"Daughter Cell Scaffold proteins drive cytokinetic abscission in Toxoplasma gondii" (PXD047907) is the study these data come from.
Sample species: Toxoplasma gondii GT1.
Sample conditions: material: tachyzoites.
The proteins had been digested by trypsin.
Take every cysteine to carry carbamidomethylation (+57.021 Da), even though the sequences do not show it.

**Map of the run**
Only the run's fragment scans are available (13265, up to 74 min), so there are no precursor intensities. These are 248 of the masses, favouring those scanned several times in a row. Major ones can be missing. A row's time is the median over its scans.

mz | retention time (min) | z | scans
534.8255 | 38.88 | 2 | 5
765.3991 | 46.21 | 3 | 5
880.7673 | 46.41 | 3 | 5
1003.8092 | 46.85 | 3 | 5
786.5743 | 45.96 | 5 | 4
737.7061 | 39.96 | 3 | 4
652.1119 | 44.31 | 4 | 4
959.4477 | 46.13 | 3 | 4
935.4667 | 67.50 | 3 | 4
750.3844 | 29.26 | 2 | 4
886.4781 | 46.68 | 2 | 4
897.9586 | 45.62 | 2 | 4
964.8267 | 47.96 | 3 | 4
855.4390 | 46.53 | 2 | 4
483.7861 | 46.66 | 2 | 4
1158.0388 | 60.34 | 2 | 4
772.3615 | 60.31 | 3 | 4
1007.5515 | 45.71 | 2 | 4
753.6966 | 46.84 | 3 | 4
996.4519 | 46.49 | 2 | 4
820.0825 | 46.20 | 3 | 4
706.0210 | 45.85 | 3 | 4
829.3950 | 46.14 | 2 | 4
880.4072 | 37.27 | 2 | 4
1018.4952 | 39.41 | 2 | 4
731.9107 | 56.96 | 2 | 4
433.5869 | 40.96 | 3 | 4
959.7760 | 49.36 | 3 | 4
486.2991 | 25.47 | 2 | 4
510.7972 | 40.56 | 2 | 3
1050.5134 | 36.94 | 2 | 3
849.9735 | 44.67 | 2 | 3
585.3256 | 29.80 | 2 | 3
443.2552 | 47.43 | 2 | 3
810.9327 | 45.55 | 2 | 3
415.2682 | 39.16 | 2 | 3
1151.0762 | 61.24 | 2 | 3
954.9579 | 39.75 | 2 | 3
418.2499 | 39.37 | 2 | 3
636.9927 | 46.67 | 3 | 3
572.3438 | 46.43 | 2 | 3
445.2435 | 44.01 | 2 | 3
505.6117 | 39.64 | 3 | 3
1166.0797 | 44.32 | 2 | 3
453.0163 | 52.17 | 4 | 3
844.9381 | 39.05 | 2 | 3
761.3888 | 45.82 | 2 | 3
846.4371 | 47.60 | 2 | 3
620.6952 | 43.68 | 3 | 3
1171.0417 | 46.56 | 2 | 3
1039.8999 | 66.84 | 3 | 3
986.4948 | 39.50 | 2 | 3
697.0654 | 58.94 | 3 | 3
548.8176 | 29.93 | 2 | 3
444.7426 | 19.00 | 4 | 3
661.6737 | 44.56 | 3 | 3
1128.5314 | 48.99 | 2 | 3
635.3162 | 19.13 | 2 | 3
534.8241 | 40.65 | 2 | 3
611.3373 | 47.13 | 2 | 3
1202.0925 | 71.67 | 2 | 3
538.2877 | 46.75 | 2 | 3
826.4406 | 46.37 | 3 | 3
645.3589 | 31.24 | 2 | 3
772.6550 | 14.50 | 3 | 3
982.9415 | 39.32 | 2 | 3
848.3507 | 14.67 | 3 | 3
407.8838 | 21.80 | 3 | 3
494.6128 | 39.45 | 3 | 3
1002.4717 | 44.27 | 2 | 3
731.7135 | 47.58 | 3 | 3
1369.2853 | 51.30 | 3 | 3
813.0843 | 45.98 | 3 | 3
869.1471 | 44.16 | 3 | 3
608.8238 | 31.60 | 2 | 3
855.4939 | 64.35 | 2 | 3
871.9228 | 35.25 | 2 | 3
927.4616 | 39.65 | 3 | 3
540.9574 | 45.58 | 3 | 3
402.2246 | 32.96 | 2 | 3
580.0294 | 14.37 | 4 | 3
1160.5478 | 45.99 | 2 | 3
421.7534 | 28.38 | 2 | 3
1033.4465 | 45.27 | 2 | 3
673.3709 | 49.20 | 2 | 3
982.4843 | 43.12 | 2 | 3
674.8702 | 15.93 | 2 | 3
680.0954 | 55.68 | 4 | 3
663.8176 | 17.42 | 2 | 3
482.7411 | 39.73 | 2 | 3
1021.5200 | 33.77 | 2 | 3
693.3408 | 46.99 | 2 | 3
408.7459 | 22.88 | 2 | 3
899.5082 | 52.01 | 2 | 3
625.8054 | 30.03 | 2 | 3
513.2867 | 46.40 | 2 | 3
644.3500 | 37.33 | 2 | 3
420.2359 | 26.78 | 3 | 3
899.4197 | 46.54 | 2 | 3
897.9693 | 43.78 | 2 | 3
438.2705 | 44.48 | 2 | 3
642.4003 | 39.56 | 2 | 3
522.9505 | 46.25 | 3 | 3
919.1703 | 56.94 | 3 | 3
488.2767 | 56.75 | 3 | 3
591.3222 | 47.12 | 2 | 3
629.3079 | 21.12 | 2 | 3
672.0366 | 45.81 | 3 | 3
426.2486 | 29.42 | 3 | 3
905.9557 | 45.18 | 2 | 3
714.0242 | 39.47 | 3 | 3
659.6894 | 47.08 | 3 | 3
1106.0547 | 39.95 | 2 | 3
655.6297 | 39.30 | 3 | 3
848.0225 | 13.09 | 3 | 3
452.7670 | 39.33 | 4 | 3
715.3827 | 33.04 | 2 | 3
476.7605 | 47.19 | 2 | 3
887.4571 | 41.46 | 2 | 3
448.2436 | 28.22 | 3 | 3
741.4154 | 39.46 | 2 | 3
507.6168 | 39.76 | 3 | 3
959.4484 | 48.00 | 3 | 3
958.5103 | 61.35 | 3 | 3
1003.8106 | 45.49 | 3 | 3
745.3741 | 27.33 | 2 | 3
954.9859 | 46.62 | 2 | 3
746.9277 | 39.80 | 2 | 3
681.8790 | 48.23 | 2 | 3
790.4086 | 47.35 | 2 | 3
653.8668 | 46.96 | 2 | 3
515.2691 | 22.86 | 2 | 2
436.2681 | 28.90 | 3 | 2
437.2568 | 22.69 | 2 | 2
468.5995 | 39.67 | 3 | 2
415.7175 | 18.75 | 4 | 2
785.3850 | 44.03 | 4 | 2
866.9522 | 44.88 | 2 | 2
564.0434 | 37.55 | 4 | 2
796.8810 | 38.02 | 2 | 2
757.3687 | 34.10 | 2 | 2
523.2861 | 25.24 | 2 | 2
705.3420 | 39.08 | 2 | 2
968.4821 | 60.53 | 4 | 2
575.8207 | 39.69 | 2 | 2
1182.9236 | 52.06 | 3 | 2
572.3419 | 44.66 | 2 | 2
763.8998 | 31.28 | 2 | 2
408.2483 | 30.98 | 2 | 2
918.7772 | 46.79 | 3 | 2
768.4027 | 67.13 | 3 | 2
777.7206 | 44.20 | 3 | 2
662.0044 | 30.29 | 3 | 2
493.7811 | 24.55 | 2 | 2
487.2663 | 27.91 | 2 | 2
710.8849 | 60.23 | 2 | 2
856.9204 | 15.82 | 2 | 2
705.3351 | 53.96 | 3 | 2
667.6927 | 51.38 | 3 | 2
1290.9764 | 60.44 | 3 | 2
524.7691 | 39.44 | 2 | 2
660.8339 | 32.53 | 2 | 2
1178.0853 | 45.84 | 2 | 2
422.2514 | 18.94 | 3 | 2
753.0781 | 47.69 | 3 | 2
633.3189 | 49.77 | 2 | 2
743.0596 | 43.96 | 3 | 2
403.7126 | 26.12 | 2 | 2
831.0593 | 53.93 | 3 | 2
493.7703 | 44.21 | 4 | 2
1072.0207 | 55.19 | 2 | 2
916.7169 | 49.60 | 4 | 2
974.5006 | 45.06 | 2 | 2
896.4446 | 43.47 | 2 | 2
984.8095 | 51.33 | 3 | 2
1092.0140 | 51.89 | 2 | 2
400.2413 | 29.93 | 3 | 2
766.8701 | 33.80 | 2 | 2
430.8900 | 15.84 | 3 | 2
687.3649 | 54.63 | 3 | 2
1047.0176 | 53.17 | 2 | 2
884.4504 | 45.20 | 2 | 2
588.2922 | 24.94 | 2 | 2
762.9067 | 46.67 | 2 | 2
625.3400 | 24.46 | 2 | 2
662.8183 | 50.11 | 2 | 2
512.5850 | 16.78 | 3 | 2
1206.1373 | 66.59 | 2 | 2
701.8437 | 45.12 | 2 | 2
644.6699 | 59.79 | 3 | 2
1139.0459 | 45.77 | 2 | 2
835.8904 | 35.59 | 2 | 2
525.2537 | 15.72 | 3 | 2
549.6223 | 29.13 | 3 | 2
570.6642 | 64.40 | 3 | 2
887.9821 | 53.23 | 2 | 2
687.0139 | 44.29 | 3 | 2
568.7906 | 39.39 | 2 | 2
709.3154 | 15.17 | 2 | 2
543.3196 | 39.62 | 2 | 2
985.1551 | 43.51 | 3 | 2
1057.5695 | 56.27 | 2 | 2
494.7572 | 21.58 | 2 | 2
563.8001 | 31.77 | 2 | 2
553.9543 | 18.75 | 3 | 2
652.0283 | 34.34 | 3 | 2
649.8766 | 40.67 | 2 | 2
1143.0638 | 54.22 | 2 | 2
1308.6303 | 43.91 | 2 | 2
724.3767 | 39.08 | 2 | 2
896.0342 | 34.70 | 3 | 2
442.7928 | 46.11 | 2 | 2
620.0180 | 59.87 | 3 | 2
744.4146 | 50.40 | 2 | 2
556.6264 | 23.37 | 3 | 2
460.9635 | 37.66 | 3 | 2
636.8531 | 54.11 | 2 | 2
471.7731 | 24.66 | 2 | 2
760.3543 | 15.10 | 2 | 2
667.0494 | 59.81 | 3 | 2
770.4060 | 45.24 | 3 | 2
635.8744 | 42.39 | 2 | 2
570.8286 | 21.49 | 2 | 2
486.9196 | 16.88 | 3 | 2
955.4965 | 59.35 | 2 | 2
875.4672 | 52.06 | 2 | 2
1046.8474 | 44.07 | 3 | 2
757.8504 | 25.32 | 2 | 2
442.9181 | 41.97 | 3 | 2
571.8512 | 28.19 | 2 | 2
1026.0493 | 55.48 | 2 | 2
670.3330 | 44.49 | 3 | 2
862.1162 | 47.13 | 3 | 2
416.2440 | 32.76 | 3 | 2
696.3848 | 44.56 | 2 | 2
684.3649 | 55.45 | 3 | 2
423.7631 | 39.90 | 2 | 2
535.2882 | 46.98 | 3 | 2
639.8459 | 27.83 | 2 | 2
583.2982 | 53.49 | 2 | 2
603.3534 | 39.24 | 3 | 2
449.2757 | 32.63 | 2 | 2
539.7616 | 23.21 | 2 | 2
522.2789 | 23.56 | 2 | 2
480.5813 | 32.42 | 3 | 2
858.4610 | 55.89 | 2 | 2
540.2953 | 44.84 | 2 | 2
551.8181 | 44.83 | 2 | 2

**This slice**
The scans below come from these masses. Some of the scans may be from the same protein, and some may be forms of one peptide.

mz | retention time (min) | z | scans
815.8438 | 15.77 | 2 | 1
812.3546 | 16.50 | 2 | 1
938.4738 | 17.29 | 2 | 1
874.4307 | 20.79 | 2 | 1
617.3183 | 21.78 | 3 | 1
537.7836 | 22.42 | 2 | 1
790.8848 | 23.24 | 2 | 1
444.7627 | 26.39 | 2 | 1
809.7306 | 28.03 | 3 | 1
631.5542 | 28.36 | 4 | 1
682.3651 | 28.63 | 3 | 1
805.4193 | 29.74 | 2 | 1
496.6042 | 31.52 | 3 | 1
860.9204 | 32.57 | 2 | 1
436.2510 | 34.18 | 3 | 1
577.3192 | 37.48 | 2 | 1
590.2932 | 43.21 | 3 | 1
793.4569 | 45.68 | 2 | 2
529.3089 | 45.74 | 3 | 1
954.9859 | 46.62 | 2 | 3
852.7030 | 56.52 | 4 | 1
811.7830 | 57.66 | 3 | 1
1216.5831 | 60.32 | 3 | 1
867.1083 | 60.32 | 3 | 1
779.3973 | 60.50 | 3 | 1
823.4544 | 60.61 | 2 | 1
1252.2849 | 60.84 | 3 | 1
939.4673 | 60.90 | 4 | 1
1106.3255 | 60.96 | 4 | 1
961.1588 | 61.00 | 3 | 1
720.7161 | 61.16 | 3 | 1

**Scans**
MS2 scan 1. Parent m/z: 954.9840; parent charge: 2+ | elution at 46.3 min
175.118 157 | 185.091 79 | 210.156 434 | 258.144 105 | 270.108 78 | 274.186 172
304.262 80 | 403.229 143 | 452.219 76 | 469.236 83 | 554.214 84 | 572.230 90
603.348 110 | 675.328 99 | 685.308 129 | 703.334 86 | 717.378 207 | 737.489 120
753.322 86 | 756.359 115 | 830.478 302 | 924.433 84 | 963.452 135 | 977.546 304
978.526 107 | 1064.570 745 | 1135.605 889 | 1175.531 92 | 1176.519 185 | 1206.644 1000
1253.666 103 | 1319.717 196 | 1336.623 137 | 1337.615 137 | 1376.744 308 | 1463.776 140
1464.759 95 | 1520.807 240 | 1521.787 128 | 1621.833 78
Likeliest peptide: ASETGSGLAASFLNTVEVR
Chance of being right: 0.99
Not ruled out: none close
From: Dense granule protein GRA12 (TGGT1_288650, S7VY87)
Matched peaks: [(1206.644, "y11"), (1135.605, "y10"), (1064.570, "y9"), (1376.744, "y13"), (977.546, "y8"), (830.478, "y7"), (1520.807, "y15"), (717.378, "y6"), (1319.717, "y12"), (274.186, "y2"), (175.118, "y1"), (403.229, "y3"), (1463.776, "y14"), (685.308, "b8-H2O"), (756.359, "b9-H2O"), (603.348, "y5"), (258.144, "int. SGL"), (675.328, "a8"), (572.230, "b7-H2O"), (703.334, "b8"), (1621.833, "y16"), (270.108, "b3-H2O")]

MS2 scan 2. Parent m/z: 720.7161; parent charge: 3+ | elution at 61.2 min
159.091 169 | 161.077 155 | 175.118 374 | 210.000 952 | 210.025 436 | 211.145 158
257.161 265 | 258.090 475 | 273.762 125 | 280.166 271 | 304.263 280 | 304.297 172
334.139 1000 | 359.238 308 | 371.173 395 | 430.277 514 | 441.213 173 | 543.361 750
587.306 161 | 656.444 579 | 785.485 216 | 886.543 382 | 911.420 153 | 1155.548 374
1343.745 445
Likeliest peptide: ADFLPCLPSTTATELLAALR
Chance of being right: 0.90
Not ruled out: none close
From: Peptidase family c78 protein (TGGT1_216020, A0A125YI55)
Matched peaks: [(334.139, "b3"), (543.361, "y5"), (656.444, "y6"), (430.277, "y4"), (258.090, "int. PC"), (1343.745, "y13"), (371.173, "int. LPC"), (886.543, "y8"), (175.118, "y1"), (359.238, "y3"), (785.485, "y7"), (211.145, "int. LP")]

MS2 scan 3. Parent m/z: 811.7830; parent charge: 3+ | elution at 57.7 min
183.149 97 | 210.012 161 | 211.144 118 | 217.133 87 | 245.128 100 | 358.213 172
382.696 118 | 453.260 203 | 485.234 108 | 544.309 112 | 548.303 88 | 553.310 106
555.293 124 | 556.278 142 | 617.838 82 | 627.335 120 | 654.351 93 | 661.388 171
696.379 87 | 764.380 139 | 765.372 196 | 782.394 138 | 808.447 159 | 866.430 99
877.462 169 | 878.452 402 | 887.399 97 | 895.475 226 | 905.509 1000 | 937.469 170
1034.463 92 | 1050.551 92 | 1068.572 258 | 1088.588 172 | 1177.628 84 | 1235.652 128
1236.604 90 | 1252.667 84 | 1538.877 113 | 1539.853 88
Likeliest peptide: QAFLNAHIPLFLYPFLNTVSK
Chance of being right: 0.90
Not ruled out: none close
From: Cell differentiation protein RCD1 (TGGT1_258980, A0A125YIK7)
Matched peaks: [(905.509, "y8"), (878.452, "b8-NH3"), (1068.572, "y9"), (895.475, "b8"), (453.260, "y8(2+)"), (765.372, "b7-NH3"), (1088.588, "b10-NH3"), (358.213, "int. PLF"), (661.388, "y6"), (877.462, "b8-H2O"), (808.447, "y7"), (764.380, "b7-H2O"), (782.394, "b7"), (1235.652, "b11-NH3"), (382.696, "b7-H2O(2+)"), (211.144, "int. IP"), (1538.877, "y13"), (544.309, "b10-H2O(2+)"), (553.310, "b10(2+)"), (245.128, "int. PF"), (183.149, "int. IP-CO"), (1050.551, "y9-H2O"), (548.303, "y5"), (217.133, "int. PF-CO"), (1252.667, "b11"), (617.838, "b11-H2O(2+)")]

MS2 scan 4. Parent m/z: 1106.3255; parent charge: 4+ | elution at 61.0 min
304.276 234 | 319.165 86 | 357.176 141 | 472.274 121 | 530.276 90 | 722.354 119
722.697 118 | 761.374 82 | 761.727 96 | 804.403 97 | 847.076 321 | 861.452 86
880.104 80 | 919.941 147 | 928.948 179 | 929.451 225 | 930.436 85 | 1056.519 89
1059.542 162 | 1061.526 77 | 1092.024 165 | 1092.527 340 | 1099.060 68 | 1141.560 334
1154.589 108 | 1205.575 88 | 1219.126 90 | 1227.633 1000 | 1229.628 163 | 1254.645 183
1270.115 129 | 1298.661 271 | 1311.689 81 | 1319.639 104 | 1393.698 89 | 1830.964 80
Likeliest peptide: YAYNLFDKLQSHFASAPGTAVQEVFLLLAPAPTFNQPVEK
Chance of being right: 0.90
Not ruled out: none close
From: Dense granule protein GRA12 (TGGT1_288650, S7VY87)
Matched peaks: [(1227.633, "y11"), (1092.527, "b20(2+)+i"), (1141.560, "b21(2+)"), (847.076, "b23(3+)"), (1298.661, "y12"), (929.451, "b16(2+)+i"), (928.948, "b16(2+)"), (1092.024, "b20(2+)"), (1059.542, "y9"), (919.941, "b16-H2O(2+)"), (357.176, "int. VQE"), (1270.115, "b23(2+)"), (472.274, "y4"), (1319.639, "b24(2+)"), (530.276, "y9(2+)"), (1056.519, "b19(2+)"), (1205.575, "b22(2+)"), (861.452, "y7"), (761.374, "b21(3+)"), (880.104, "b24(3+)")]

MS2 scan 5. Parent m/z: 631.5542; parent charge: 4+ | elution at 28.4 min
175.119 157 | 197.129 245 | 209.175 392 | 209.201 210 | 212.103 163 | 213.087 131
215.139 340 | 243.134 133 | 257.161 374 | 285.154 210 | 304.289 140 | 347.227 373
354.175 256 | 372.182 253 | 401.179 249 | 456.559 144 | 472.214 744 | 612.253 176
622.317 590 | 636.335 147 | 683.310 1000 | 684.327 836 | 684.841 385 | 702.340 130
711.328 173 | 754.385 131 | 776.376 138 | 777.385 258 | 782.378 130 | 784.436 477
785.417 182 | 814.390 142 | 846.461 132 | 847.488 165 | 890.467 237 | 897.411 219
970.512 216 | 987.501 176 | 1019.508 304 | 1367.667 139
Likeliest peptide: REDAPNVDASTPDANWPRPGETK
Chance of being right: 0.90
Not ruled out: none close
From: Nuclear transport factor 2 (Ntf2) domain-containing protein (TGGT1_243960, A0A125YLE0)
Matched peaks: [(683.310, "b6"), (684.327, "y12(2+)"), (472.214, "b4"), (784.436, "y7"), (401.179, "b3"), (897.411, "b8"), (970.512, "y8"), (711.328, "b14-H2O(2+)"), (456.559, "y12(3+)"), (1367.667, "y12"), (754.385, "a7"), (782.378, "b7")]

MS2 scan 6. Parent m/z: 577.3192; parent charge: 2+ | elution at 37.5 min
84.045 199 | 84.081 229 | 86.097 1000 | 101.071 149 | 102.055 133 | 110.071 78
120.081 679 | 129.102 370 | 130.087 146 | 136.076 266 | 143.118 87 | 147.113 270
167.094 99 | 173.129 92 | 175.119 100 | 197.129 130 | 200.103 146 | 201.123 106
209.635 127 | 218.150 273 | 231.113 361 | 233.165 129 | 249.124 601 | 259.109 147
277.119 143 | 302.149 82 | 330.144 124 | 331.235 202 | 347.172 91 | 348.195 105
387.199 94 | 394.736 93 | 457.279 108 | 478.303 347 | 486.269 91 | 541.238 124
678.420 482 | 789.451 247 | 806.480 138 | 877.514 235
Likeliest peptide: EFAQTVFLAK
Chance of being right: 0.99
Not ruled out: none close
From: Nuclear transport factor 2 (Ntf2) domain-containing protein (TGGT1_243960, A0A125YLE0)
Matched peaks: [(86.097, "immonium L/I"), (120.081, "immonium F"), (249.124, "a2"), (678.420, "y6"), (129.102, "y1-H2O"), (478.303, "y4"), (218.150, "y2"), (147.113, "y1"), (789.451, "y7-NH3"), (877.514, "y8"), (84.081, "immonium K-NH3"), (331.235, "y3"), (84.045, "immonium E-H2O"), (101.071, "immonium Q"), (259.109, "b2-H2O"), (130.087, "y1-NH3"), (200.103, "int. AQ"), (277.119, "b2"), (806.480, "y7"), (102.055, "a1"), (330.144, "b3-H2O"), (201.123, "y2-NH3"), (348.195, "int. TVF"), (394.736, "y7-H2O(2+)"), (347.172, "int. FAQ")]

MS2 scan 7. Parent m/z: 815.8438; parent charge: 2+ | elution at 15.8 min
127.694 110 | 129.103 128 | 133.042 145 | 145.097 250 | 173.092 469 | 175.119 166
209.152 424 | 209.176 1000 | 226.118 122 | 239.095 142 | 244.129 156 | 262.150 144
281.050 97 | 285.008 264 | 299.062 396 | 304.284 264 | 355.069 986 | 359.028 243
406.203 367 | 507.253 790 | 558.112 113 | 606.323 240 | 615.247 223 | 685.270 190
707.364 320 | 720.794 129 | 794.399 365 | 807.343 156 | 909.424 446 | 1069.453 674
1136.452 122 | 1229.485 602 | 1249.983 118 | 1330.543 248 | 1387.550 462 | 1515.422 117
Likeliest peptide: TAAGTCCDSTVTGSSR
Chance of being right: 0.99
Not ruled out: none close
From: AP2 domain transcription factor AP2VIII-4 (TGGT1_272710, S7V398)
Matched peaks: [(507.253, "y5"), (1069.453, "y10"), (1229.485, "y11"), (173.092, "b2"), (1387.550, "y13"), (909.424, "y9"), (406.203, "y4"), (794.399, "y8"), (707.364, "y7"), (145.097, "a2"), (1330.543, "y12"), (606.323, "y6"), (615.247, "y11(2+)"), (685.270, "y13-H2O(2+)"), (175.119, "y1"), (244.129, "b3"), (133.042, "immonium C(cam)"), (262.150, "y2"), (720.794, "y14-H2O(2+)"), (226.118, "b3-H2O")]

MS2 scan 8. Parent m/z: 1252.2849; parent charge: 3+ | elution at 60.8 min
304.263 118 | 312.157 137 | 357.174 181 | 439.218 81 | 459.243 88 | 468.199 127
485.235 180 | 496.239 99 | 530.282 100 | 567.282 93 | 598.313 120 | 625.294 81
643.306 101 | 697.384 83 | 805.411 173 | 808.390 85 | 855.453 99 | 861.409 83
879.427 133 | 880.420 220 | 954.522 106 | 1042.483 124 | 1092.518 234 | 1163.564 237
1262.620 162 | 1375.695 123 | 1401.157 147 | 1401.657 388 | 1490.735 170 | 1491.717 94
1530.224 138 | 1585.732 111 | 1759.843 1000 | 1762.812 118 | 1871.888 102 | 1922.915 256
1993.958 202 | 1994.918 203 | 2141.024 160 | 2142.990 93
Likeliest peptide: LQQDLVSAVPDVTTFFAYPGDDIVAGTEGAFAHFR
Chance of being right: 0.99
Not ruled out: none close
From: protein-serine/threonine phosphatase (TGGT1_282055, S7UW79)
Matched peaks: [(1759.843, "y17"), (1401.657, "y26(2+)+i"), (1922.915, "y18"), (1163.564, "y11"), (1092.518, "y10"), (880.420, "y17(2+)"), (1993.958, "y19"), (357.174, "int. QDL"), (485.235, "b4"), (805.411, "y7"), (1490.735, "y14"), (1262.620, "y12"), (2141.024, "y20"), (1401.157, "y26(2+)"), (312.157, "int. VPD"), (1375.695, "y13"), (598.313, "b5"), (954.522, "b9"), (530.282, "y4"), (855.453, "b8"), (459.243, "y3"), (697.384, "b6")]

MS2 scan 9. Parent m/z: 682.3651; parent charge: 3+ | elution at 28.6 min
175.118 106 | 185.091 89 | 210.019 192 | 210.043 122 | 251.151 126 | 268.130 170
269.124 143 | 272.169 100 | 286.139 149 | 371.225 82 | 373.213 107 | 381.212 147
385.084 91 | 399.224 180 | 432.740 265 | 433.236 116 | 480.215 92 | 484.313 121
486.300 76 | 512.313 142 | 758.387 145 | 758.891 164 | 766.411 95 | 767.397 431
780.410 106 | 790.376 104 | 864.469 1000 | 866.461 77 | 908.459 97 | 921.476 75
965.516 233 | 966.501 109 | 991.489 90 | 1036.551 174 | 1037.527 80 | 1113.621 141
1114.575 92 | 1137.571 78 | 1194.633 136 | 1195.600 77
Likeliest peptide: IPSTLPGNAGTATPSGHLTPR
Chance of being right: 0.99
Not ruled out: none close
From: PSP protein (TGGT1_314740, S7UMG6)
Matched peaks: [(864.469, "y8"), (767.397, "y16(2+)"), (432.740, "y8(2+)"), (965.516, "y9"), (399.224, "b4"), (1036.551, "y10"), (268.130, "int. PST-H2O"), (758.891, "y16-NH3(2+)"), (286.139, "int. PST"), (381.212, "b4-H2O"), (758.387, "y16-H2O(2+)"), (269.124, "int. PGN"), (512.313, "b5"), (1194.633, "y12"), (251.151, "int. HL"), (484.313, "a5"), (966.501, "y20(2+)"), (373.213, "y3"), (175.118, "y1"), (780.410, "b8"), (272.169, "y2"), (185.091, "int. PS"), (486.300, "y4")]

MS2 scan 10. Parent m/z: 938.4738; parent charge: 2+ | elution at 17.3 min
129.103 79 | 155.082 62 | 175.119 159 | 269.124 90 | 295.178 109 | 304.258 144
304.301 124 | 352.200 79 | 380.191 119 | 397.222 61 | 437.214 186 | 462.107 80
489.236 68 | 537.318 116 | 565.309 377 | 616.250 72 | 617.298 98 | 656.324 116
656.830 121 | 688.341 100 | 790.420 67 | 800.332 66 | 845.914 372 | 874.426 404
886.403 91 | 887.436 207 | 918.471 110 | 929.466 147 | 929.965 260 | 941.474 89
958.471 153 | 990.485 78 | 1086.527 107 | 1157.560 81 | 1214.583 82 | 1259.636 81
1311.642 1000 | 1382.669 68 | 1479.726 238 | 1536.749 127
Likeliest peptide: KGPGGPAPGAQAGAAAGAGQER
Chance of being right: 0.99
Not ruled out: none close
From: Nuclear transport factor 2 (Ntf2) domain-containing protein (TGGT1_243960, A0A125YLE0)
Matched peaks: [(1311.642, "y15"), (874.426, "y21(2+)"), (565.309, "b7"), (845.914, "y20(2+)"), (929.965, "parent-NH3(2+)"), (1479.726, "y17"), (887.436, "y10"), (175.119, "y1"), (958.471, "y11"), (929.466, "parent-H2O(2+)"), (1536.749, "y18"), (656.830, "y15(2+)+i"), (380.191, "b5-NH3"), (656.324, "y15(2+)"), (918.471, "b11"), (1086.527, "y12"), (688.341, "y7"), (617.298, "y6"), (269.124, "int. GPGG"), (1214.583, "y14"), (1259.636, "b16"), (1157.560, "y13"), (1382.669, "y16"), (489.236, "y4"), (790.420, "b10"), (155.082, "int. GP"), (397.222, "b5")]

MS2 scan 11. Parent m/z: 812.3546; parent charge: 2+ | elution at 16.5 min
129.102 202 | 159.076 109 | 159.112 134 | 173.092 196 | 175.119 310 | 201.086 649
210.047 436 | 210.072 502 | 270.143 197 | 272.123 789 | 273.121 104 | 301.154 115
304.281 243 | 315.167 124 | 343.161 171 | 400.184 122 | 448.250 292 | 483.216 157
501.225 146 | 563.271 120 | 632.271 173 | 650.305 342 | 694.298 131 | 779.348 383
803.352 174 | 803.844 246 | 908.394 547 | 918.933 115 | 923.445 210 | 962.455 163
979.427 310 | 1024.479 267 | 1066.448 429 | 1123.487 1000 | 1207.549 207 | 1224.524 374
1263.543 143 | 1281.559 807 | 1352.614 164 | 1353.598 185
Likeliest peptide: AEAAGTGSAEESDSSVR
Chance of being right: 0.99
Not ruled out: none close
From: Uncharacterized protein (TGGT1_263560, A0A125YKK5)
Matched peaks: [(1123.487, "y11"), (1281.559, "y13"), (272.123, "b3"), (201.086, "b2"), (908.394, "y8"), (1066.448, "y10"), (779.348, "y7"), (1224.524, "y12"), (650.305, "y6"), (979.427, "y9"), (175.119, "y1"), (448.250, "y4"), (803.844, "parent-NH3(2+)"), (173.092, "a2"), (803.352, "parent-H2O(2+)"), (632.271, "y13-H2O(2+)"), (343.161, "b4"), (1352.614, "y14"), (483.216, "b6-H2O"), (501.225, "b6"), (1263.543, "y13-H2O"), (315.167, "a4"), (400.184, "b5"), (563.271, "y5"), (159.076, "int. GT")]

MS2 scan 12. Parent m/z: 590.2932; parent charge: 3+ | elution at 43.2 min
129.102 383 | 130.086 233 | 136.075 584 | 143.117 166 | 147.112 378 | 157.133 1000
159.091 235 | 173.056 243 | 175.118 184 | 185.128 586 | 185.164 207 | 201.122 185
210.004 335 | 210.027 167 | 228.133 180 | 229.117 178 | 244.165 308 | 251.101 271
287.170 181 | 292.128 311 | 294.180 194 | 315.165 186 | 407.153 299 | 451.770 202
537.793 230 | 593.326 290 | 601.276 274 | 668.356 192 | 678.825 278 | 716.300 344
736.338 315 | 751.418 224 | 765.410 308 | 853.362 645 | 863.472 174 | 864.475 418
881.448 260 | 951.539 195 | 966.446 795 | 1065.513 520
Likeliest peptide: LAIDYQVLHDCFFK
Chance of being right: 0.99
Not ruled out: none close
From: PSP protein (TGGT1_314740, S7UMG6)
Matched peaks: [(157.133, "a2"), (966.446, "y7"), (853.362, "y6"), (185.128, "b2"), (136.075, "immonium Y"), (1065.513, "y8"), (129.102, "y1-H2O"), (147.112, "y1"), (716.300, "y5"), (736.338, "y11(2+)"), (292.128, "int. YQ"), (407.153, "int. DYQ"), (678.825, "y10(2+)"), (601.276, "y4"), (130.086, "y1-NH3"), (294.180, "y2"), (201.122, "int. ID-CO"), (228.133, "int. QV"), (229.117, "int. ID")]

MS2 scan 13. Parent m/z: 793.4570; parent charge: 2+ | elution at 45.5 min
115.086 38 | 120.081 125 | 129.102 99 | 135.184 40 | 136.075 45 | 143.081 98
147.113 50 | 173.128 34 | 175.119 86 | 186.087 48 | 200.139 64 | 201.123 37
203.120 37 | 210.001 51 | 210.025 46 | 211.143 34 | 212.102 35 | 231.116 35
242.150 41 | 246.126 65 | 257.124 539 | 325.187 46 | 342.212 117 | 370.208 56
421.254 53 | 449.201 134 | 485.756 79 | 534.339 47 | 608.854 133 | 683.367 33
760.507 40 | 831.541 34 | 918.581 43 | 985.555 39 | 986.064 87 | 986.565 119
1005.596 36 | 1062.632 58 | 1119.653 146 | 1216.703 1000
Likeliest peptide: AANLPGGSSALIIFVR
Chance of being right: 0.99
Not ruled out: none close
From: protein-serine/threonine phosphatase (TGGT1_282055, S7UW79)
Matched peaks: [(1216.703, "y12"), (257.124, "b3"), (1119.653, "y11"), (608.854, "y12(2+)"), (120.081, "immonium F"), (342.212, "a4"), (143.081, "b2"), (175.119, "y1"), (1062.632, "y10"), (370.208, "b4"), (421.254, "y3"), (186.087, "int. AN"), (534.339, "y4"), (325.187, "int. NLP"), (918.581, "y8"), (760.507, "y6"), (115.086, "a2"), (212.102, "int. PGG"), (831.541, "y7"), (211.143, "int. LP")]

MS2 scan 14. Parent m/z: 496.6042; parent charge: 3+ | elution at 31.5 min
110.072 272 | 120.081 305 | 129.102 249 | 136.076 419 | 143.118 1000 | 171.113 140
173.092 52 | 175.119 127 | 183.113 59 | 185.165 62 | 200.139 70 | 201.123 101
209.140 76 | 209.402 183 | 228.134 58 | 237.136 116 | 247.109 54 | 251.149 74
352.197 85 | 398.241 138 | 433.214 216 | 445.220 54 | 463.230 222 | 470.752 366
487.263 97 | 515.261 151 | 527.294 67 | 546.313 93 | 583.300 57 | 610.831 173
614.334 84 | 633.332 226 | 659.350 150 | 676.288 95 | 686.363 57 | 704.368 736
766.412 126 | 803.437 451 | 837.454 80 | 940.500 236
Likeliest peptide: GIYTIHVASLGNSR
Chance of being right: 0.99
Not ruled out: none close
From: protein-serine/threonine phosphatase (TGGT1_282055, S7UW79)
Matched peaks: [(143.118, "a2"), (704.368, "y7"), (803.437, "y8"), (136.076, "immonium Y"), (470.752, "y9(2+)"), (110.072, "immonium H"), (940.500, "y9"), (633.332, "y6"), (433.214, "y4"), (515.261, "int. YTIH"), (659.350, "y12(2+)"), (171.113, "b2"), (175.119, "y1"), (237.136, "int. HV"), (201.123, "int. SL"), (352.197, "int. TIH"), (837.454, "b8-H2O"), (209.140, "int. HV-CO"), (251.149, "int. IH"), (527.294, "y10(2+)"), (183.113, "int. SL-H2O"), (686.363, "y7-H2O")]

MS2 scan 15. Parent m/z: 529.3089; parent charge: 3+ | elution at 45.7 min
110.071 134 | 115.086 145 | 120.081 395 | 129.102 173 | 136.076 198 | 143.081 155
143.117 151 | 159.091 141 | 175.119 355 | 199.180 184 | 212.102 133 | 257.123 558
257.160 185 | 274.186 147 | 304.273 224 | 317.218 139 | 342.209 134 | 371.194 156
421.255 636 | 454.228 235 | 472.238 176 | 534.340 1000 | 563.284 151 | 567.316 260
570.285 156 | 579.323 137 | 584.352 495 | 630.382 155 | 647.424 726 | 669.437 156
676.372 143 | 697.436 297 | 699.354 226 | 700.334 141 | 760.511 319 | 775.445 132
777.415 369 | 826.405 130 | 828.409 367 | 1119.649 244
The same neutral mass as scan 13, at another charge and at about the same time. The peaks in common include that scan's b2, b3, y1, y3, y4, y6 and y11.
Likeliest peptide: AANLPGGSSALIIFVR
Chance of being right: 0.99
Not ruled out: none close
From: protein-serine/threonine phosphatase (TGGT1_282055, S7UW79)
Matched peaks: [(534.340, "y4"), (647.424, "y5"), (421.255, "y3"), (257.123, "b3"), (120.081, "immonium F"), (175.119, "y1"), (760.511, "y6"), (1119.649, "y11"), (257.160, "y2-NH3"), (143.081, "b2"), (274.186, "y2"), (115.086, "a2"), (212.102, "int. PGG"), (826.405, "b10")]

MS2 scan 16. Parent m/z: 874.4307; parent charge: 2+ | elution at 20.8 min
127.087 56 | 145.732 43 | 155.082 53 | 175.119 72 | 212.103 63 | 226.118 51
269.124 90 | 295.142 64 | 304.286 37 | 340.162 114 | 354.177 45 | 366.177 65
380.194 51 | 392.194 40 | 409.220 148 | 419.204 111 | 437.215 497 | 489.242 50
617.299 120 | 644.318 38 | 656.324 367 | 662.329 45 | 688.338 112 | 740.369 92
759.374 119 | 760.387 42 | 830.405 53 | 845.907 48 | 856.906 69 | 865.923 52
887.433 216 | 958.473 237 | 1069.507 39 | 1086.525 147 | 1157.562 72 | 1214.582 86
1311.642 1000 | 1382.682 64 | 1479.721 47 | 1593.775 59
Relative to scan 10, this peptide measures about 128.09 Da lighter. Recurring here: that scan's y12, y13, y14, y15, y15(2+), y16, y17 and y20(2+). Shifted by that mass: scan 10's b7 to 437.215 (b6 here), b10 to 662.329 (b9 here).
Likeliest peptide: GPGGPAPGAQAGAAAGAGQER
Chance of being right: 0.99
Not ruled out: none close
From: Nuclear transport factor 2 (Ntf2) domain-containing protein (TGGT1_243960, A0A125YLE0)
Matched peaks: [(1311.642, "y15"), (437.215, "b6"), (656.324, "y15(2+)"), (958.473, "y11"), (887.433, "y10"), (409.220, "a6"), (1086.525, "y12"), (617.299, "y6"), (759.374, "y8"), (688.338, "y7"), (419.204, "b6-H2O"), (740.369, "y17(2+)"), (269.124, "b4"), (1214.582, "y14"), (1157.562, "y13"), (175.119, "y1"), (366.177, "b5"), (1382.682, "y16"), (212.103, "b3"), (1593.775, "y19"), (127.087, "a2"), (155.082, "b2"), (830.405, "y9"), (865.923, "parent-NH3(2+)"), (226.118, "int. GPA"), (380.194, "int. PGGPA"), (489.242, "y4"), (845.907, "y20(2+)"), (1479.721, "y17"), (662.329, "b9"), (354.177, "int. PGAQ"), (1069.507, "y12-NH3"), (644.318, "b9-H2O")]

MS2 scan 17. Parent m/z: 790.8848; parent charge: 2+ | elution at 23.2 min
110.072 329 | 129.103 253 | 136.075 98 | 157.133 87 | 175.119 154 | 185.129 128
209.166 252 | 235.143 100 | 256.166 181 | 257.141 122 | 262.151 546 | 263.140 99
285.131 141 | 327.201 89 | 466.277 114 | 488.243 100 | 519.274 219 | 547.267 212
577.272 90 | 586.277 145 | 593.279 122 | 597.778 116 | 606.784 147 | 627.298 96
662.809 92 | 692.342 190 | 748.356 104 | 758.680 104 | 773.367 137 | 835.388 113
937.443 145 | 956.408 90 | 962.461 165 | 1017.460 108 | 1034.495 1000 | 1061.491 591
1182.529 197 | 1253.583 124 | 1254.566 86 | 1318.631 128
Likeliest peptide: YVFHPGSTVGQCTK
Chance of being right: 0.90
Not ruled out: none close
From: Endonuclease IV APN (TGGT1_288680, S7UPI6)
Matched peaks: [(1034.495, "y10"), (110.072, "immonium H"), (129.103, "y1-H2O"), (519.274, "a4"), (547.267, "b4"), (692.342, "y6"), (586.277, "y11(2+)"), (937.443, "y9"), (1318.631, "y12"), (235.143, "a2"), (263.140, "b2"), (136.075, "immonium Y"), (577.272, "y11-H2O(2+)")]

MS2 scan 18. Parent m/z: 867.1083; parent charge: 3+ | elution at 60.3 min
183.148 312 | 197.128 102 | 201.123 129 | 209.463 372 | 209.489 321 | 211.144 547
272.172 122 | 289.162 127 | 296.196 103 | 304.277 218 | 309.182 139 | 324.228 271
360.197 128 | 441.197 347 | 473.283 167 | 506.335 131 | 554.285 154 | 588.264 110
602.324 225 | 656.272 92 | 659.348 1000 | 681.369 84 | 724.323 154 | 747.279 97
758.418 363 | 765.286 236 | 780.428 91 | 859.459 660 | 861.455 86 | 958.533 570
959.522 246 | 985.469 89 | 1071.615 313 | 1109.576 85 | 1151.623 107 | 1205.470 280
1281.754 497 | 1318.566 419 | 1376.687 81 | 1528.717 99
Likeliest peptide: EAAGECFPVEDIPIIVTVGEIANR
Chance of being right: 0.99
Not ruled out: none close
From: Ribosomal RNA-processing protein 42 (TGGT1_202750, S7WAK7)
Matched peaks: [(659.348, "y6"), (859.459, "y8"), (958.533, "y9"), (211.144, "int. IP"), (1281.754, "y12"), (1318.566, "b12"), (758.418, "y7"), (441.197, "int. PVED"), (1071.615, "y10"), (183.148, "int. IP-CO"), (1205.470, "b11"), (324.228, "int. IPI"), (765.286, "b7"), (602.324, "y5"), (473.283, "y4"), (554.285, "int. PVEDI"), (201.123, "int. VT"), (360.197, "y3"), (289.162, "y2"), (197.128, "int. PV"), (1528.717, "b14"), (747.279, "b7-H2O")]

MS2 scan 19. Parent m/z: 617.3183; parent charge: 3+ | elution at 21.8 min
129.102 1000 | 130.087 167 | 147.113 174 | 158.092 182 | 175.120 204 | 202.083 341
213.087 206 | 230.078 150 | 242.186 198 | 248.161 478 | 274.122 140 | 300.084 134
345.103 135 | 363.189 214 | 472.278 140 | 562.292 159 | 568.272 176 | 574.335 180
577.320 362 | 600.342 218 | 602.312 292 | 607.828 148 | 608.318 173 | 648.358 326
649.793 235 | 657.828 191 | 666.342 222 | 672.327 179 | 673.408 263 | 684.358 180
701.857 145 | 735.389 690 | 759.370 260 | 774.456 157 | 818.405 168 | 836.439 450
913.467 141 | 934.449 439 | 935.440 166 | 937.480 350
Likeliest peptide: IKTEPDTQTTSATLDTK
Chance of being right: 0.99
Not ruled out: none close
From: Endonuclease IV APN (TGGT1_288680, S7UPI6)
Matched peaks: [(129.102, "y1-H2O"), (735.389, "y7"), (248.161, "y2"), (836.439, "y8"), (577.320, "y5"), (937.480, "y9"), (648.358, "y6"), (666.342, "b6-H2O"), (363.189, "y3"), (213.087, "int. PD"), (242.186, "b2"), (684.358, "b6"), (147.113, "y1"), (130.087, "y1-NH3"), (913.467, "b8"), (472.278, "b4")]

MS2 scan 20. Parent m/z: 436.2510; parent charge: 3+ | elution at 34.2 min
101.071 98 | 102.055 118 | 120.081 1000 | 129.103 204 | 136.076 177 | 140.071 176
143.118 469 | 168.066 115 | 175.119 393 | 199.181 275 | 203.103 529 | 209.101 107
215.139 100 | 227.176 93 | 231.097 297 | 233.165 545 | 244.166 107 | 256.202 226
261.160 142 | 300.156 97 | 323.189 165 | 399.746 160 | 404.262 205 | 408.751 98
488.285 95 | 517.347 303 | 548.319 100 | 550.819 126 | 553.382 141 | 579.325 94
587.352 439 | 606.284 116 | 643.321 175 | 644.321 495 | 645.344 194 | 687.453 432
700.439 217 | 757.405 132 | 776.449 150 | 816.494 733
Likeliest peptide: TEFIEGIITKR
Chance of being right: 0.99
Not ruled out: none close
From: Dense granule protein GRA12 (TGGT1_288650, S7VY87)
Matched peaks: [(120.081, "immonium F"), (816.494, "y7"), (233.165, "int. FI-CO"), (203.103, "a2"), (687.453, "y6"), (175.119, "y1"), (517.347, "y4"), (231.097, "b2"), (199.181, "int. II-CO"), (404.262, "y3"), (399.746, "y7-H2O(2+)"), (261.160, "int. FI"), (102.055, "immonium E"), (215.139, "int. IT"), (408.751, "y7(2+)"), (300.156, "int. IEG"), (227.176, "int. II")]

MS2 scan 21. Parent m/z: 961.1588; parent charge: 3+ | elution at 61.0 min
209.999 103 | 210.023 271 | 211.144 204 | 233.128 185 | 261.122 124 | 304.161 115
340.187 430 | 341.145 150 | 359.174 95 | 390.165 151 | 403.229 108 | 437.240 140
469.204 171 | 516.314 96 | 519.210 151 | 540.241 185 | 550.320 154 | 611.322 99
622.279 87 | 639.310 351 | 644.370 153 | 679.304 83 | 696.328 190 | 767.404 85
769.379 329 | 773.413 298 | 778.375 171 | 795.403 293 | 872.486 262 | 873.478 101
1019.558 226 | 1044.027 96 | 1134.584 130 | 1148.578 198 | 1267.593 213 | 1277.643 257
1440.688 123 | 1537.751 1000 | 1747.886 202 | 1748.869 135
Likeliest peptide: GVPNEQAVPLEPIPYEEFVEQLVER
Chance of being right: 0.99
Not ruled out: none close
From: Uncharacterized protein (TGGT1_316250, S7ULD1)
Matched peaks: [(1537.751, "y12"), (340.187, "int. PLE"), (639.310, "y10(2+)"), (769.379, "y12(2+)"), (773.413, "y6"), (795.403, "b8"), (872.486, "y7"), (1277.643, "y10"), (1019.558, "y8"), (211.144, "int. PL"), (1747.886, "y14"), (1148.578, "y9"), (696.328, "b7"), (233.128, "int. PY-CO"), (540.241, "int. PNEQA"), (778.375, "b8-NH3"), (469.204, "int. PNEQ"), (550.320, "int. PLEPI"), (644.370, "y5"), (519.210, "int. PYEE"), (390.165, "int. PYE"), (341.145, "int. PNE"), (437.240, "int. PLEP"), (1134.584, "b11"), (261.122, "int. PY"), (1440.688, "y11"), (304.161, "y2"), (403.229, "y3"), (516.314, "y4"), (1044.027, "y17(2+)"), (767.404, "a8"), (679.304, "b7-NH3")]

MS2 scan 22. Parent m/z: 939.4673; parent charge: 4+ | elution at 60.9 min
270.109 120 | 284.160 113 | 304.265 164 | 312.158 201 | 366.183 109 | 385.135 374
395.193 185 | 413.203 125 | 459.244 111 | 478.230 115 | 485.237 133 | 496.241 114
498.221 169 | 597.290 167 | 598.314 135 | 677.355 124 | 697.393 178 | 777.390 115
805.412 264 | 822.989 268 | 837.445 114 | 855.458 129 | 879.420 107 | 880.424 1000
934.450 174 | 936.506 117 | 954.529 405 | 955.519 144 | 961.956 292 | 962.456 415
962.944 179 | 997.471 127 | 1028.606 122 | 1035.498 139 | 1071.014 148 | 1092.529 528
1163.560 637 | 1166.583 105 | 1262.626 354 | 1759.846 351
Same neutral mass as scan 8, in a different charge state and at about the same time. The peaks in common include that scan's b9, y3, y7, y10, y11, y12, y17 and y17(2+).
Likeliest peptide: LQQDLVSAVPDVTTFFAYPGDDIVAGTEGAFAHFR
Chance of being right: 0.99
Not ruled out: none close
From: protein-serine/threonine phosphatase (TGGT1_282055, S7UW79)
Matched peaks: [(880.424, "y17(2+)"), (1163.560, "y11"), (1092.529, "y10"), (962.456, "y18(2+)+i"), (954.529, "b9"), (385.135, "int. PGDD"), (1262.626, "y12"), (1759.846, "y17"), (961.956, "y18(2+)"), (805.412, "y7"), (312.158, "y8(3+)"), (697.393, "b6"), (934.450, "y8"), (498.221, "int. PGDDI"), (597.290, "int. PGDDIV"), (1071.014, "y20(2+)"), (1035.498, "y9"), (598.314, "b5"), (485.237, "b4"), (855.458, "b8"), (997.471, "y19(2+)"), (413.203, "int. PDVT"), (677.355, "y5"), (270.109, "int. PGD"), (936.506, "b9-H2O"), (837.445, "b8-H2O"), (459.244, "y3"), (366.183, "y6-NH3(2+)"), (1166.583, "b11")]

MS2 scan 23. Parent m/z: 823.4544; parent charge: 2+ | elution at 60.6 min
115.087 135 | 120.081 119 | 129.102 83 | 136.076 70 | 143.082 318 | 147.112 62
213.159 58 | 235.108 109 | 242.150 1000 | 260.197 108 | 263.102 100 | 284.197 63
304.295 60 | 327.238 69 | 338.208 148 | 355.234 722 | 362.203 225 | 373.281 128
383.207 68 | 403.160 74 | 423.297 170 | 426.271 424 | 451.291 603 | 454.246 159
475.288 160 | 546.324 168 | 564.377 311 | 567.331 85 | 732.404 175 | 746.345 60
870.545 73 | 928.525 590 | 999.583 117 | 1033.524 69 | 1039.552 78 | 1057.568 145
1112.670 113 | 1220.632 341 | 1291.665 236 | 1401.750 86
Likeliest peptide: DFASLLETRPSALLI
Chance of being right: 0.85
Not ruled out: none close
From: Dihydrolipoamide acetyltransferase component of pyruvate dehydrogenase complex (TGGT1_206610, S7UTU2)
Matched peaks: [(120.081, "immonium F"), (999.583, "y9"), (1112.670, "y10"), (235.108, "a2"), (263.102, "b2"), (1401.750, "b13"), (403.160, "b4-H2O"), (870.545, "y8"), (1033.524, "b9")]

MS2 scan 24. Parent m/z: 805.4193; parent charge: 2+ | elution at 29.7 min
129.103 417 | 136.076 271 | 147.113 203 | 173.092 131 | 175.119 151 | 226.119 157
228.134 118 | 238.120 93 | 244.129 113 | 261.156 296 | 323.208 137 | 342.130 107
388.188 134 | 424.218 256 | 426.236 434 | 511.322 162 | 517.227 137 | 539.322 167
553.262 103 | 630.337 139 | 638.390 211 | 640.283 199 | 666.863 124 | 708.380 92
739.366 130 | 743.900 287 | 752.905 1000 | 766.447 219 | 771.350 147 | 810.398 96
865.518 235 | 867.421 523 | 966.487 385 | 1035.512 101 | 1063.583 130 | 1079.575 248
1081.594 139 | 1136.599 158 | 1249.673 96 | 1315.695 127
Likeliest peptide: unassigned

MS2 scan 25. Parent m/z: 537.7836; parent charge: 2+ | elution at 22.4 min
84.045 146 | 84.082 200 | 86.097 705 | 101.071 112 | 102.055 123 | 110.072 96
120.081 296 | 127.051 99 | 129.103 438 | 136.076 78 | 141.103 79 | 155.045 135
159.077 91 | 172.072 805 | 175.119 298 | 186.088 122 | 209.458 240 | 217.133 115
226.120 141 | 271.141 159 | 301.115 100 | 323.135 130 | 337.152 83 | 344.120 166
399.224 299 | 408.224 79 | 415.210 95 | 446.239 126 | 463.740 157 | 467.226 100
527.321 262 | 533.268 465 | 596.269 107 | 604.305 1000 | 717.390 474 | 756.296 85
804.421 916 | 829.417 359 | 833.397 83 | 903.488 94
Likeliest peptide: GNVSLASAAER
Chance of being right: 0.99
Not ruled out: none close
From: Mu1 adaptin (TGGT1_289770, A0A125YND3)
Matched peaks: [(604.305, "y6"), (804.421, "y8"), (172.072, "b2"), (86.097, "immonium L/I"), (717.390, "y7"), (533.268, "y5"), (175.119, "y1"), (271.141, "b3"), (84.045, "immonium E-H2O"), (155.045, "b2-NH3"), (446.239, "y4"), (102.055, "immonium E"), (903.488, "y9"), (159.077, "int. AS")]

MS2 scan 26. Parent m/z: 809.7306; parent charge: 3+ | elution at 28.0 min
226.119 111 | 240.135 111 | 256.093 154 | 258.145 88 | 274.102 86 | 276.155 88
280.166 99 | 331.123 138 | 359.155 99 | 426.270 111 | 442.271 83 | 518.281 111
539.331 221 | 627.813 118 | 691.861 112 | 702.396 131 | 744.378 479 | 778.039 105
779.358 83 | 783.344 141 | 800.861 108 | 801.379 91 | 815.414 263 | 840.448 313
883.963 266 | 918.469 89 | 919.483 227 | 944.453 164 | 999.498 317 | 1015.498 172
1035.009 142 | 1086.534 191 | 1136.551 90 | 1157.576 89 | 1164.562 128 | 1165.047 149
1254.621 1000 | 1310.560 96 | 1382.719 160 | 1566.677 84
Likeliest peptide: VGSDACASPTVKPAAAEAPELEEK
Chance of being right: 0.99
Not ruled out: none close
From: Nuclear transport factor 2 (Ntf2) domain-containing protein (TGGT1_243960, A0A125YLE0)
Matched peaks: [(1254.621, "y12"), (744.378, "y6"), (999.498, "y19(2+)"), (840.448, "y16(2+)"), (883.963, "y17(2+)"), (815.414, "y7"), (919.483, "y18(2+)"), (1086.534, "y10"), (1015.498, "y9"), (944.453, "y8"), (1382.719, "y13"), (256.093, "int. SDA-H2O"), (1035.009, "y20(2+)"), (331.123, "int. GSDA"), (1164.562, "y23(2+)"), (627.813, "y12(2+)"), (691.861, "y13(2+)"), (226.119, "b3-H2O"), (426.270, "int. PTVK"), (240.135, "int. PAA"), (518.281, "y4"), (359.155, "b4"), (1157.576, "y11"), (276.155, "y2"), (258.145, "y2-H2O"), (274.102, "int. SDA")]

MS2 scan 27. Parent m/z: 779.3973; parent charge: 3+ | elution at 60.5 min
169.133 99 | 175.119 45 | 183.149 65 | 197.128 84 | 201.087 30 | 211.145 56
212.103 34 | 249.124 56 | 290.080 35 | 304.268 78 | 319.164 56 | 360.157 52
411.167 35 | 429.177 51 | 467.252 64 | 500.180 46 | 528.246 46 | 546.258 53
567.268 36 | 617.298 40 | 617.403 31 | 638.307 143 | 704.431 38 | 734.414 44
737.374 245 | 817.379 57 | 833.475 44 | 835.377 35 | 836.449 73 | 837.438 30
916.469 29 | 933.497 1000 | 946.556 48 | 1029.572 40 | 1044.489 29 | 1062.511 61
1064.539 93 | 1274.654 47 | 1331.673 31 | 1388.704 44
Likeliest peptide: EFTSVAEALGGPLMPVVAMNFR
Chance of being right: 0.99
Not ruled out: none close
From: protein-serine/threonine phosphatase (TGGT1_282055, S7UW79)
Matched peaks: [(933.497, "y8"), (737.374, "y6"), (638.307, "y5"), (169.133, "int. PV-CO"), (1064.539, "y9"), (197.128, "int. PV"), (836.449, "y7"), (183.149, "int. PL-CO"), (467.252, "y8(2+)"), (1062.511, "b11"), (817.379, "b8-H2O"), (249.124, "a2"), (211.145, "int. PL"), (546.258, "b5-H2O"), (360.157, "b3-H2O"), (1274.654, "y11"), (175.119, "y1"), (1388.704, "y13"), (617.298, "b6-H2O"), (567.268, "y4"), (835.377, "b8"), (212.103, "int. GGP"), (1331.673, "y12"), (201.087, "int. AE"), (1044.489, "b11-H2O"), (916.469, "y8-NH3")]

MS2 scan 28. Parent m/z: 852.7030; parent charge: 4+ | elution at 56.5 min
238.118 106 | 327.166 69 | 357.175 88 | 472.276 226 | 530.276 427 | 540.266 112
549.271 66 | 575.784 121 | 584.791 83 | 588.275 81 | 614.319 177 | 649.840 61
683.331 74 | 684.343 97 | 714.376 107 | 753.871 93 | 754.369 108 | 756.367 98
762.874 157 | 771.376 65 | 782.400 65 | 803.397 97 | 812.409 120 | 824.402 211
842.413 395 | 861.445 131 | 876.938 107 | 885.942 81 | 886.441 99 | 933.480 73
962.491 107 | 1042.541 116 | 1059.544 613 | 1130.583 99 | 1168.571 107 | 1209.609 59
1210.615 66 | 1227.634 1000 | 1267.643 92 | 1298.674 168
Relative to scan 4, the neutral mass is about 1014.49 Da lighter. The peaks in common include scan 4's y4, y7, y9, y9(2+), y11 and y12. Shifted by that mass, divided by the ion's charge: that scan's b19(2+) to 549.271 (b11(2+) here), b20(2+) to 584.791 (b12(2+) here), b23(2+) to 762.874 (b15(2+) here), b24(2+) to 812.409 (b16(2+) here).
Likeliest peptide: LQSHFASAPGTAVQEVFLLLAPAPTFNQPVEK
Chance of being right: 0.99
Not ruled out: none close
From: Dense granule protein GRA12 (TGGT1_288650, S7VY87)
Matched peaks: [(1227.634, "y11"), (1059.544, "y9"), (530.276, "y9(2+)"), (842.413, "b8"), (472.276, "y4"), (824.402, "b8-H2O"), (614.319, "y11(2+)"), (1298.674, "y12"), (762.874, "b15(2+)"), (861.445, "y7"), (575.784, "b12-H2O(2+)"), (812.409, "b16(2+)"), (540.266, "b11-H2O(2+)"), (754.369, "b15-H2O(2+)+i"), (876.938, "b17-H2O(2+)"), (1168.571, "b12"), (714.376, "y6"), (962.491, "y8"), (886.441, "b17(2+)+i"), (1130.583, "y10"), (684.343, "b6"), (803.397, "b16-H2O(2+)"), (753.871, "b15-H2O(2+)"), (1267.643, "b13"), (357.175, "int. VQE"), (584.791, "b12(2+)"), (588.275, "int. PTFNQ"), (885.942, "b17(2+)"), (933.480, "b18-H2O(2+)"), (327.166, "int. ASAP"), (1210.615, "y11-NH3"), (549.271, "b11(2+)"), (771.376, "b7"), (649.840, "y12(2+)")]

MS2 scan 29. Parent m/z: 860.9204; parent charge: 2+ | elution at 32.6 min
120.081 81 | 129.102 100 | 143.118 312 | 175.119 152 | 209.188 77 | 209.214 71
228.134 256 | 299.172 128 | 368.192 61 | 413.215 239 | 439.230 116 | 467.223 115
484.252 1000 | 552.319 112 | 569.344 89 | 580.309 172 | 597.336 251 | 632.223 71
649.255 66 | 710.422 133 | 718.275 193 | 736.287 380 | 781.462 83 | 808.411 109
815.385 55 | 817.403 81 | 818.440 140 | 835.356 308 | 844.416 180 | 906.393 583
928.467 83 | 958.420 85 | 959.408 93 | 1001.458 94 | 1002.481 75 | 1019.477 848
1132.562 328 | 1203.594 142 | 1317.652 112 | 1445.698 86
Likeliest peptide: no reliable match

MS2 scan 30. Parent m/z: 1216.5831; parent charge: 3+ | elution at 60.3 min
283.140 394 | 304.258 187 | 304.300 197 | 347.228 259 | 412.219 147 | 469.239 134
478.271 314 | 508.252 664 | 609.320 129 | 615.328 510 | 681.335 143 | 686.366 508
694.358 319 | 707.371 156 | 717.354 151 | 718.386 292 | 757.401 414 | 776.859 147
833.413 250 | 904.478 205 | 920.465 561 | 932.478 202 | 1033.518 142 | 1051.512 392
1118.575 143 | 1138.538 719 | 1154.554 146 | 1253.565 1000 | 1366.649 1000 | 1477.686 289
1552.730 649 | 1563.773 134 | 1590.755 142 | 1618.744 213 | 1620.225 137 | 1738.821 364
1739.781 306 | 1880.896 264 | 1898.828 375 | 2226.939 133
Likeliest peptide: VSPQGPQPLDVTTTGSALCWWLDSMYAAHMSLK
Chance of being right: 0.99
Not ruled out: none close
From: Dense granule protein GRA12 (TGGT1_288650, S7VY87)
Matched peaks: [(1253.565, "y11"), (1366.649, "y12"), (1138.538, "y10"), (508.252, "int. PQGPQ"), (1552.730, "y13"), (920.465, "y8"), (615.328, "y5"), (686.366, "y6"), (757.401, "y7"), (283.140, "int. PQG"), (1051.512, "y9"), (1898.828, "y15"), (1738.821, "y14"), (694.358, "b7"), (478.271, "y4"), (1477.686, "y26(2+)"), (347.228, "y3"), (1618.744, "y29(2+)"), (904.478, "b9"), (776.859, "y13(2+)"), (412.219, "b4"), (1154.554, "y31(3+)"), (1118.575, "b11"), (469.239, "b5")]

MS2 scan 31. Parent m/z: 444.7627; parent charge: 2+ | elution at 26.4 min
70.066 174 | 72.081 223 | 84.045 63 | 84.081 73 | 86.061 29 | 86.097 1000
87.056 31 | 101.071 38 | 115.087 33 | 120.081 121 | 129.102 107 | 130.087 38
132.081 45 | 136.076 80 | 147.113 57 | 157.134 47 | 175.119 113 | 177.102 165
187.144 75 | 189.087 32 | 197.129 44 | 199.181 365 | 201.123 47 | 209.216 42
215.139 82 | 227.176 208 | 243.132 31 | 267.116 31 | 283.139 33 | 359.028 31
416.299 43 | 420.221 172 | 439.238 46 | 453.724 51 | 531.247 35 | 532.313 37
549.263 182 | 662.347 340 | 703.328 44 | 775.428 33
Likeliest peptide: LLLETSGR
Chance of being right: 0.99
Not ruled out: none close
From: Mu1 adaptin (TGGT1_289770, A0A125YND3)
Matched peaks: [(86.097, "immonium L/I"), (199.181, "a2"), (662.347, "y6"), (227.176, "b2"), (549.263, "y5"), (420.221, "y4"), (175.119, "y1"), (215.139, "int. LE-CO"), (84.045, "immonium E-H2O"), (531.247, "y5-H2O"), (775.428, "y7"), (189.087, "int. TS"), (243.132, "int. LE")]

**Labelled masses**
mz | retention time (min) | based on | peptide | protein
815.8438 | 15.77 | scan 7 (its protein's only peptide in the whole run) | TAAGTCCDSTVTGSSR | AP2 domain transcription factor AP2VIII-4 (S7V398) (rests on one peptide)
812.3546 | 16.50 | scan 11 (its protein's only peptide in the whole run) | AEAAGTGSAEESDSSVR | Uncharacterized protein (A0A125YKK5) (rests on one peptide)
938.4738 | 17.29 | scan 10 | KGPGGPAPGAQAGAAAGAGQER | Nuclear transport factor 2 (Ntf2) domain-containing protein (A0A125YLE0)
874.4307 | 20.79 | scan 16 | GPGGPAPGAQAGAAAGAGQER | Nuclear transport factor 2 (Ntf2) domain-containing protein (A0A125YLE0)
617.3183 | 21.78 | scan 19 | IKTEPDTQTTSATLDTK | Endonuclease IV APN (S7UPI6)
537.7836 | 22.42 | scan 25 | GNVSLASAAER | Mu1 adaptin (A0A125YND3)
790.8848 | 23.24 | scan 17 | YVFHPGSTVGQCTK | Endonuclease IV APN (S7UPI6)
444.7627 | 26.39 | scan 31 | LLLETSGR | Mu1 adaptin (A0A125YND3)
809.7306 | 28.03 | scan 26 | VGSDACASPTVKPAAAEAPELEEK | Nuclear transport factor 2 (Ntf2) domain-containing protein (A0A125YLE0)
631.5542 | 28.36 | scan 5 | REDAPNVDASTPDANWPRPGETK | Nuclear transport factor 2 (Ntf2) domain-containing protein (A0A125YLE0)
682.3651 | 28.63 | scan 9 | IPSTLPGNAGTATPSGHLTPR | PSP protein (S7UMG6)
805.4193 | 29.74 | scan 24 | unassigned | -
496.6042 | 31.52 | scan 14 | GIYTIHVASLGNSR | protein-serine/threonine phosphatase (S7UW79)
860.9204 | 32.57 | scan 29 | unassigned | -
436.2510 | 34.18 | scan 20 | TEFIEGIITKR | Dense granule protein GRA12 (S7VY87)
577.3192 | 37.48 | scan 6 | EFAQTVFLAK | Nuclear transport factor 2 (Ntf2) domain-containing protein (A0A125YLE0)
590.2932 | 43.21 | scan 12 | LAIDYQVLHDCFFK | PSP protein (S7UMG6)
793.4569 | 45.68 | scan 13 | AANLPGGSSALIIFVR | protein-serine/threonine phosphatase (S7UW79)
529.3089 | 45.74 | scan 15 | AANLPGGSSALIIFVR | protein-serine/threonine phosphatase (S7UW79)
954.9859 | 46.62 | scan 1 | ASETGSGLAASFLNTVEVR | Dense granule protein GRA12 (S7VY87)
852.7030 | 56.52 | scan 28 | LQSHFASAPGTAVQEVFLLLAPAPTFNQPVEK | Dense granule protein GRA12 (S7VY87)
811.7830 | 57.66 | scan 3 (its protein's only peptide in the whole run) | QAFLNAHIPLFLYPFLNTVSK | Cell differentiation protein RCD1 (A0A125YIK7) (rests on one peptide)
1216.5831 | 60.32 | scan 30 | VSPQGPQPLDVTTTGSALCWWLDSMYAAHMSLK | Dense granule protein GRA12 (S7VY87)
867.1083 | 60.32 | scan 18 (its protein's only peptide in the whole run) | EAAGECFPVEDIPIIVTVGEIANR | Ribosomal RNA-processing protein 42 (S7WAK7) (rests on one peptide)
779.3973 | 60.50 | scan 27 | EFTSVAEALGGPLMPVVAMNFR | protein-serine/threonine phosphatase (S7UW79)
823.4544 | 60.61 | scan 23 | DFASLLETRPSALLI | Dihydrolipoamide acetyltransferase component of pyruvate dehydrogenase complex (S7UTU2)
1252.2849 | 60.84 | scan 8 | LQQDLVSAVPDVTTFFAYPGDDIVAGTEGAFAHFR | protein-serine/threonine phosphatase (S7UW79)
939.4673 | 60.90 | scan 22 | LQQDLVSAVPDVTTFFAYPGDDIVAGTEGAFAHFR | protein-serine/threonine phosphatase (S7UW79)
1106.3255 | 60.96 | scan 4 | YAYNLFDKLQSHFASAPGTAVQEVFLLLAPAPTFNQPVEK | Dense granule protein GRA12 (S7VY87)
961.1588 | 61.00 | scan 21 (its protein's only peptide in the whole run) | GVPNEQAVPLEPIPYEEFVEQLVER | Uncharacterized protein (S7ULD1) (rests on one peptide)
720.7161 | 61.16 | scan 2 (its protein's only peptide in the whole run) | ADFLPCLPSTTATELLAALR | Peptidase family c78 protein (A0A125YI55) (rests on one peptide)

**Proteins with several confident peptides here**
- Scans 1, 4, 20, 28 and 30: 5 peptides of Dense granule protein GRA12 (TGGT1_288650, S7VY87). These scans cover residues 84-116, 186-225, 314-332 and 348-358 of its 436 residues.
- Scans 5, 6, 10, 16 and 26: 5 peptides of Nuclear transport factor 2 (Ntf2) domain-containing protein (TGGT1_243960, A0A125YLE0). These scans cover residues 295-304, 403-426, 457-479 and 747-768 of its 797 residues.
- Scans 8, 13, 14, 15, 22 and 27: 4 peptides of protein-serine/threonine phosphatase (TGGT1_282055, S7UW79). These scans cover residues 206-221, 243-264, 272-285 and 351-385 of its 478 residues.
- Scans 9 and 12: 2 peptides of PSP protein (TGGT1_314740, S7UMG6). These scans cover residues 366-379 and 604-624 of its 758 residues.
- Scans 17 and 19: 2 peptides of Endonuclease IV APN (TGGT1_288680, S7UPI6). These scans cover residues 264-280 and 486-499 of its 667 residues.
- Scans 25 and 31: 2 peptides of Mu1 adaptin (TGGT1_289770, A0A125YND3). These scans cover residues 24-34 and 220-227 of its 430 residues.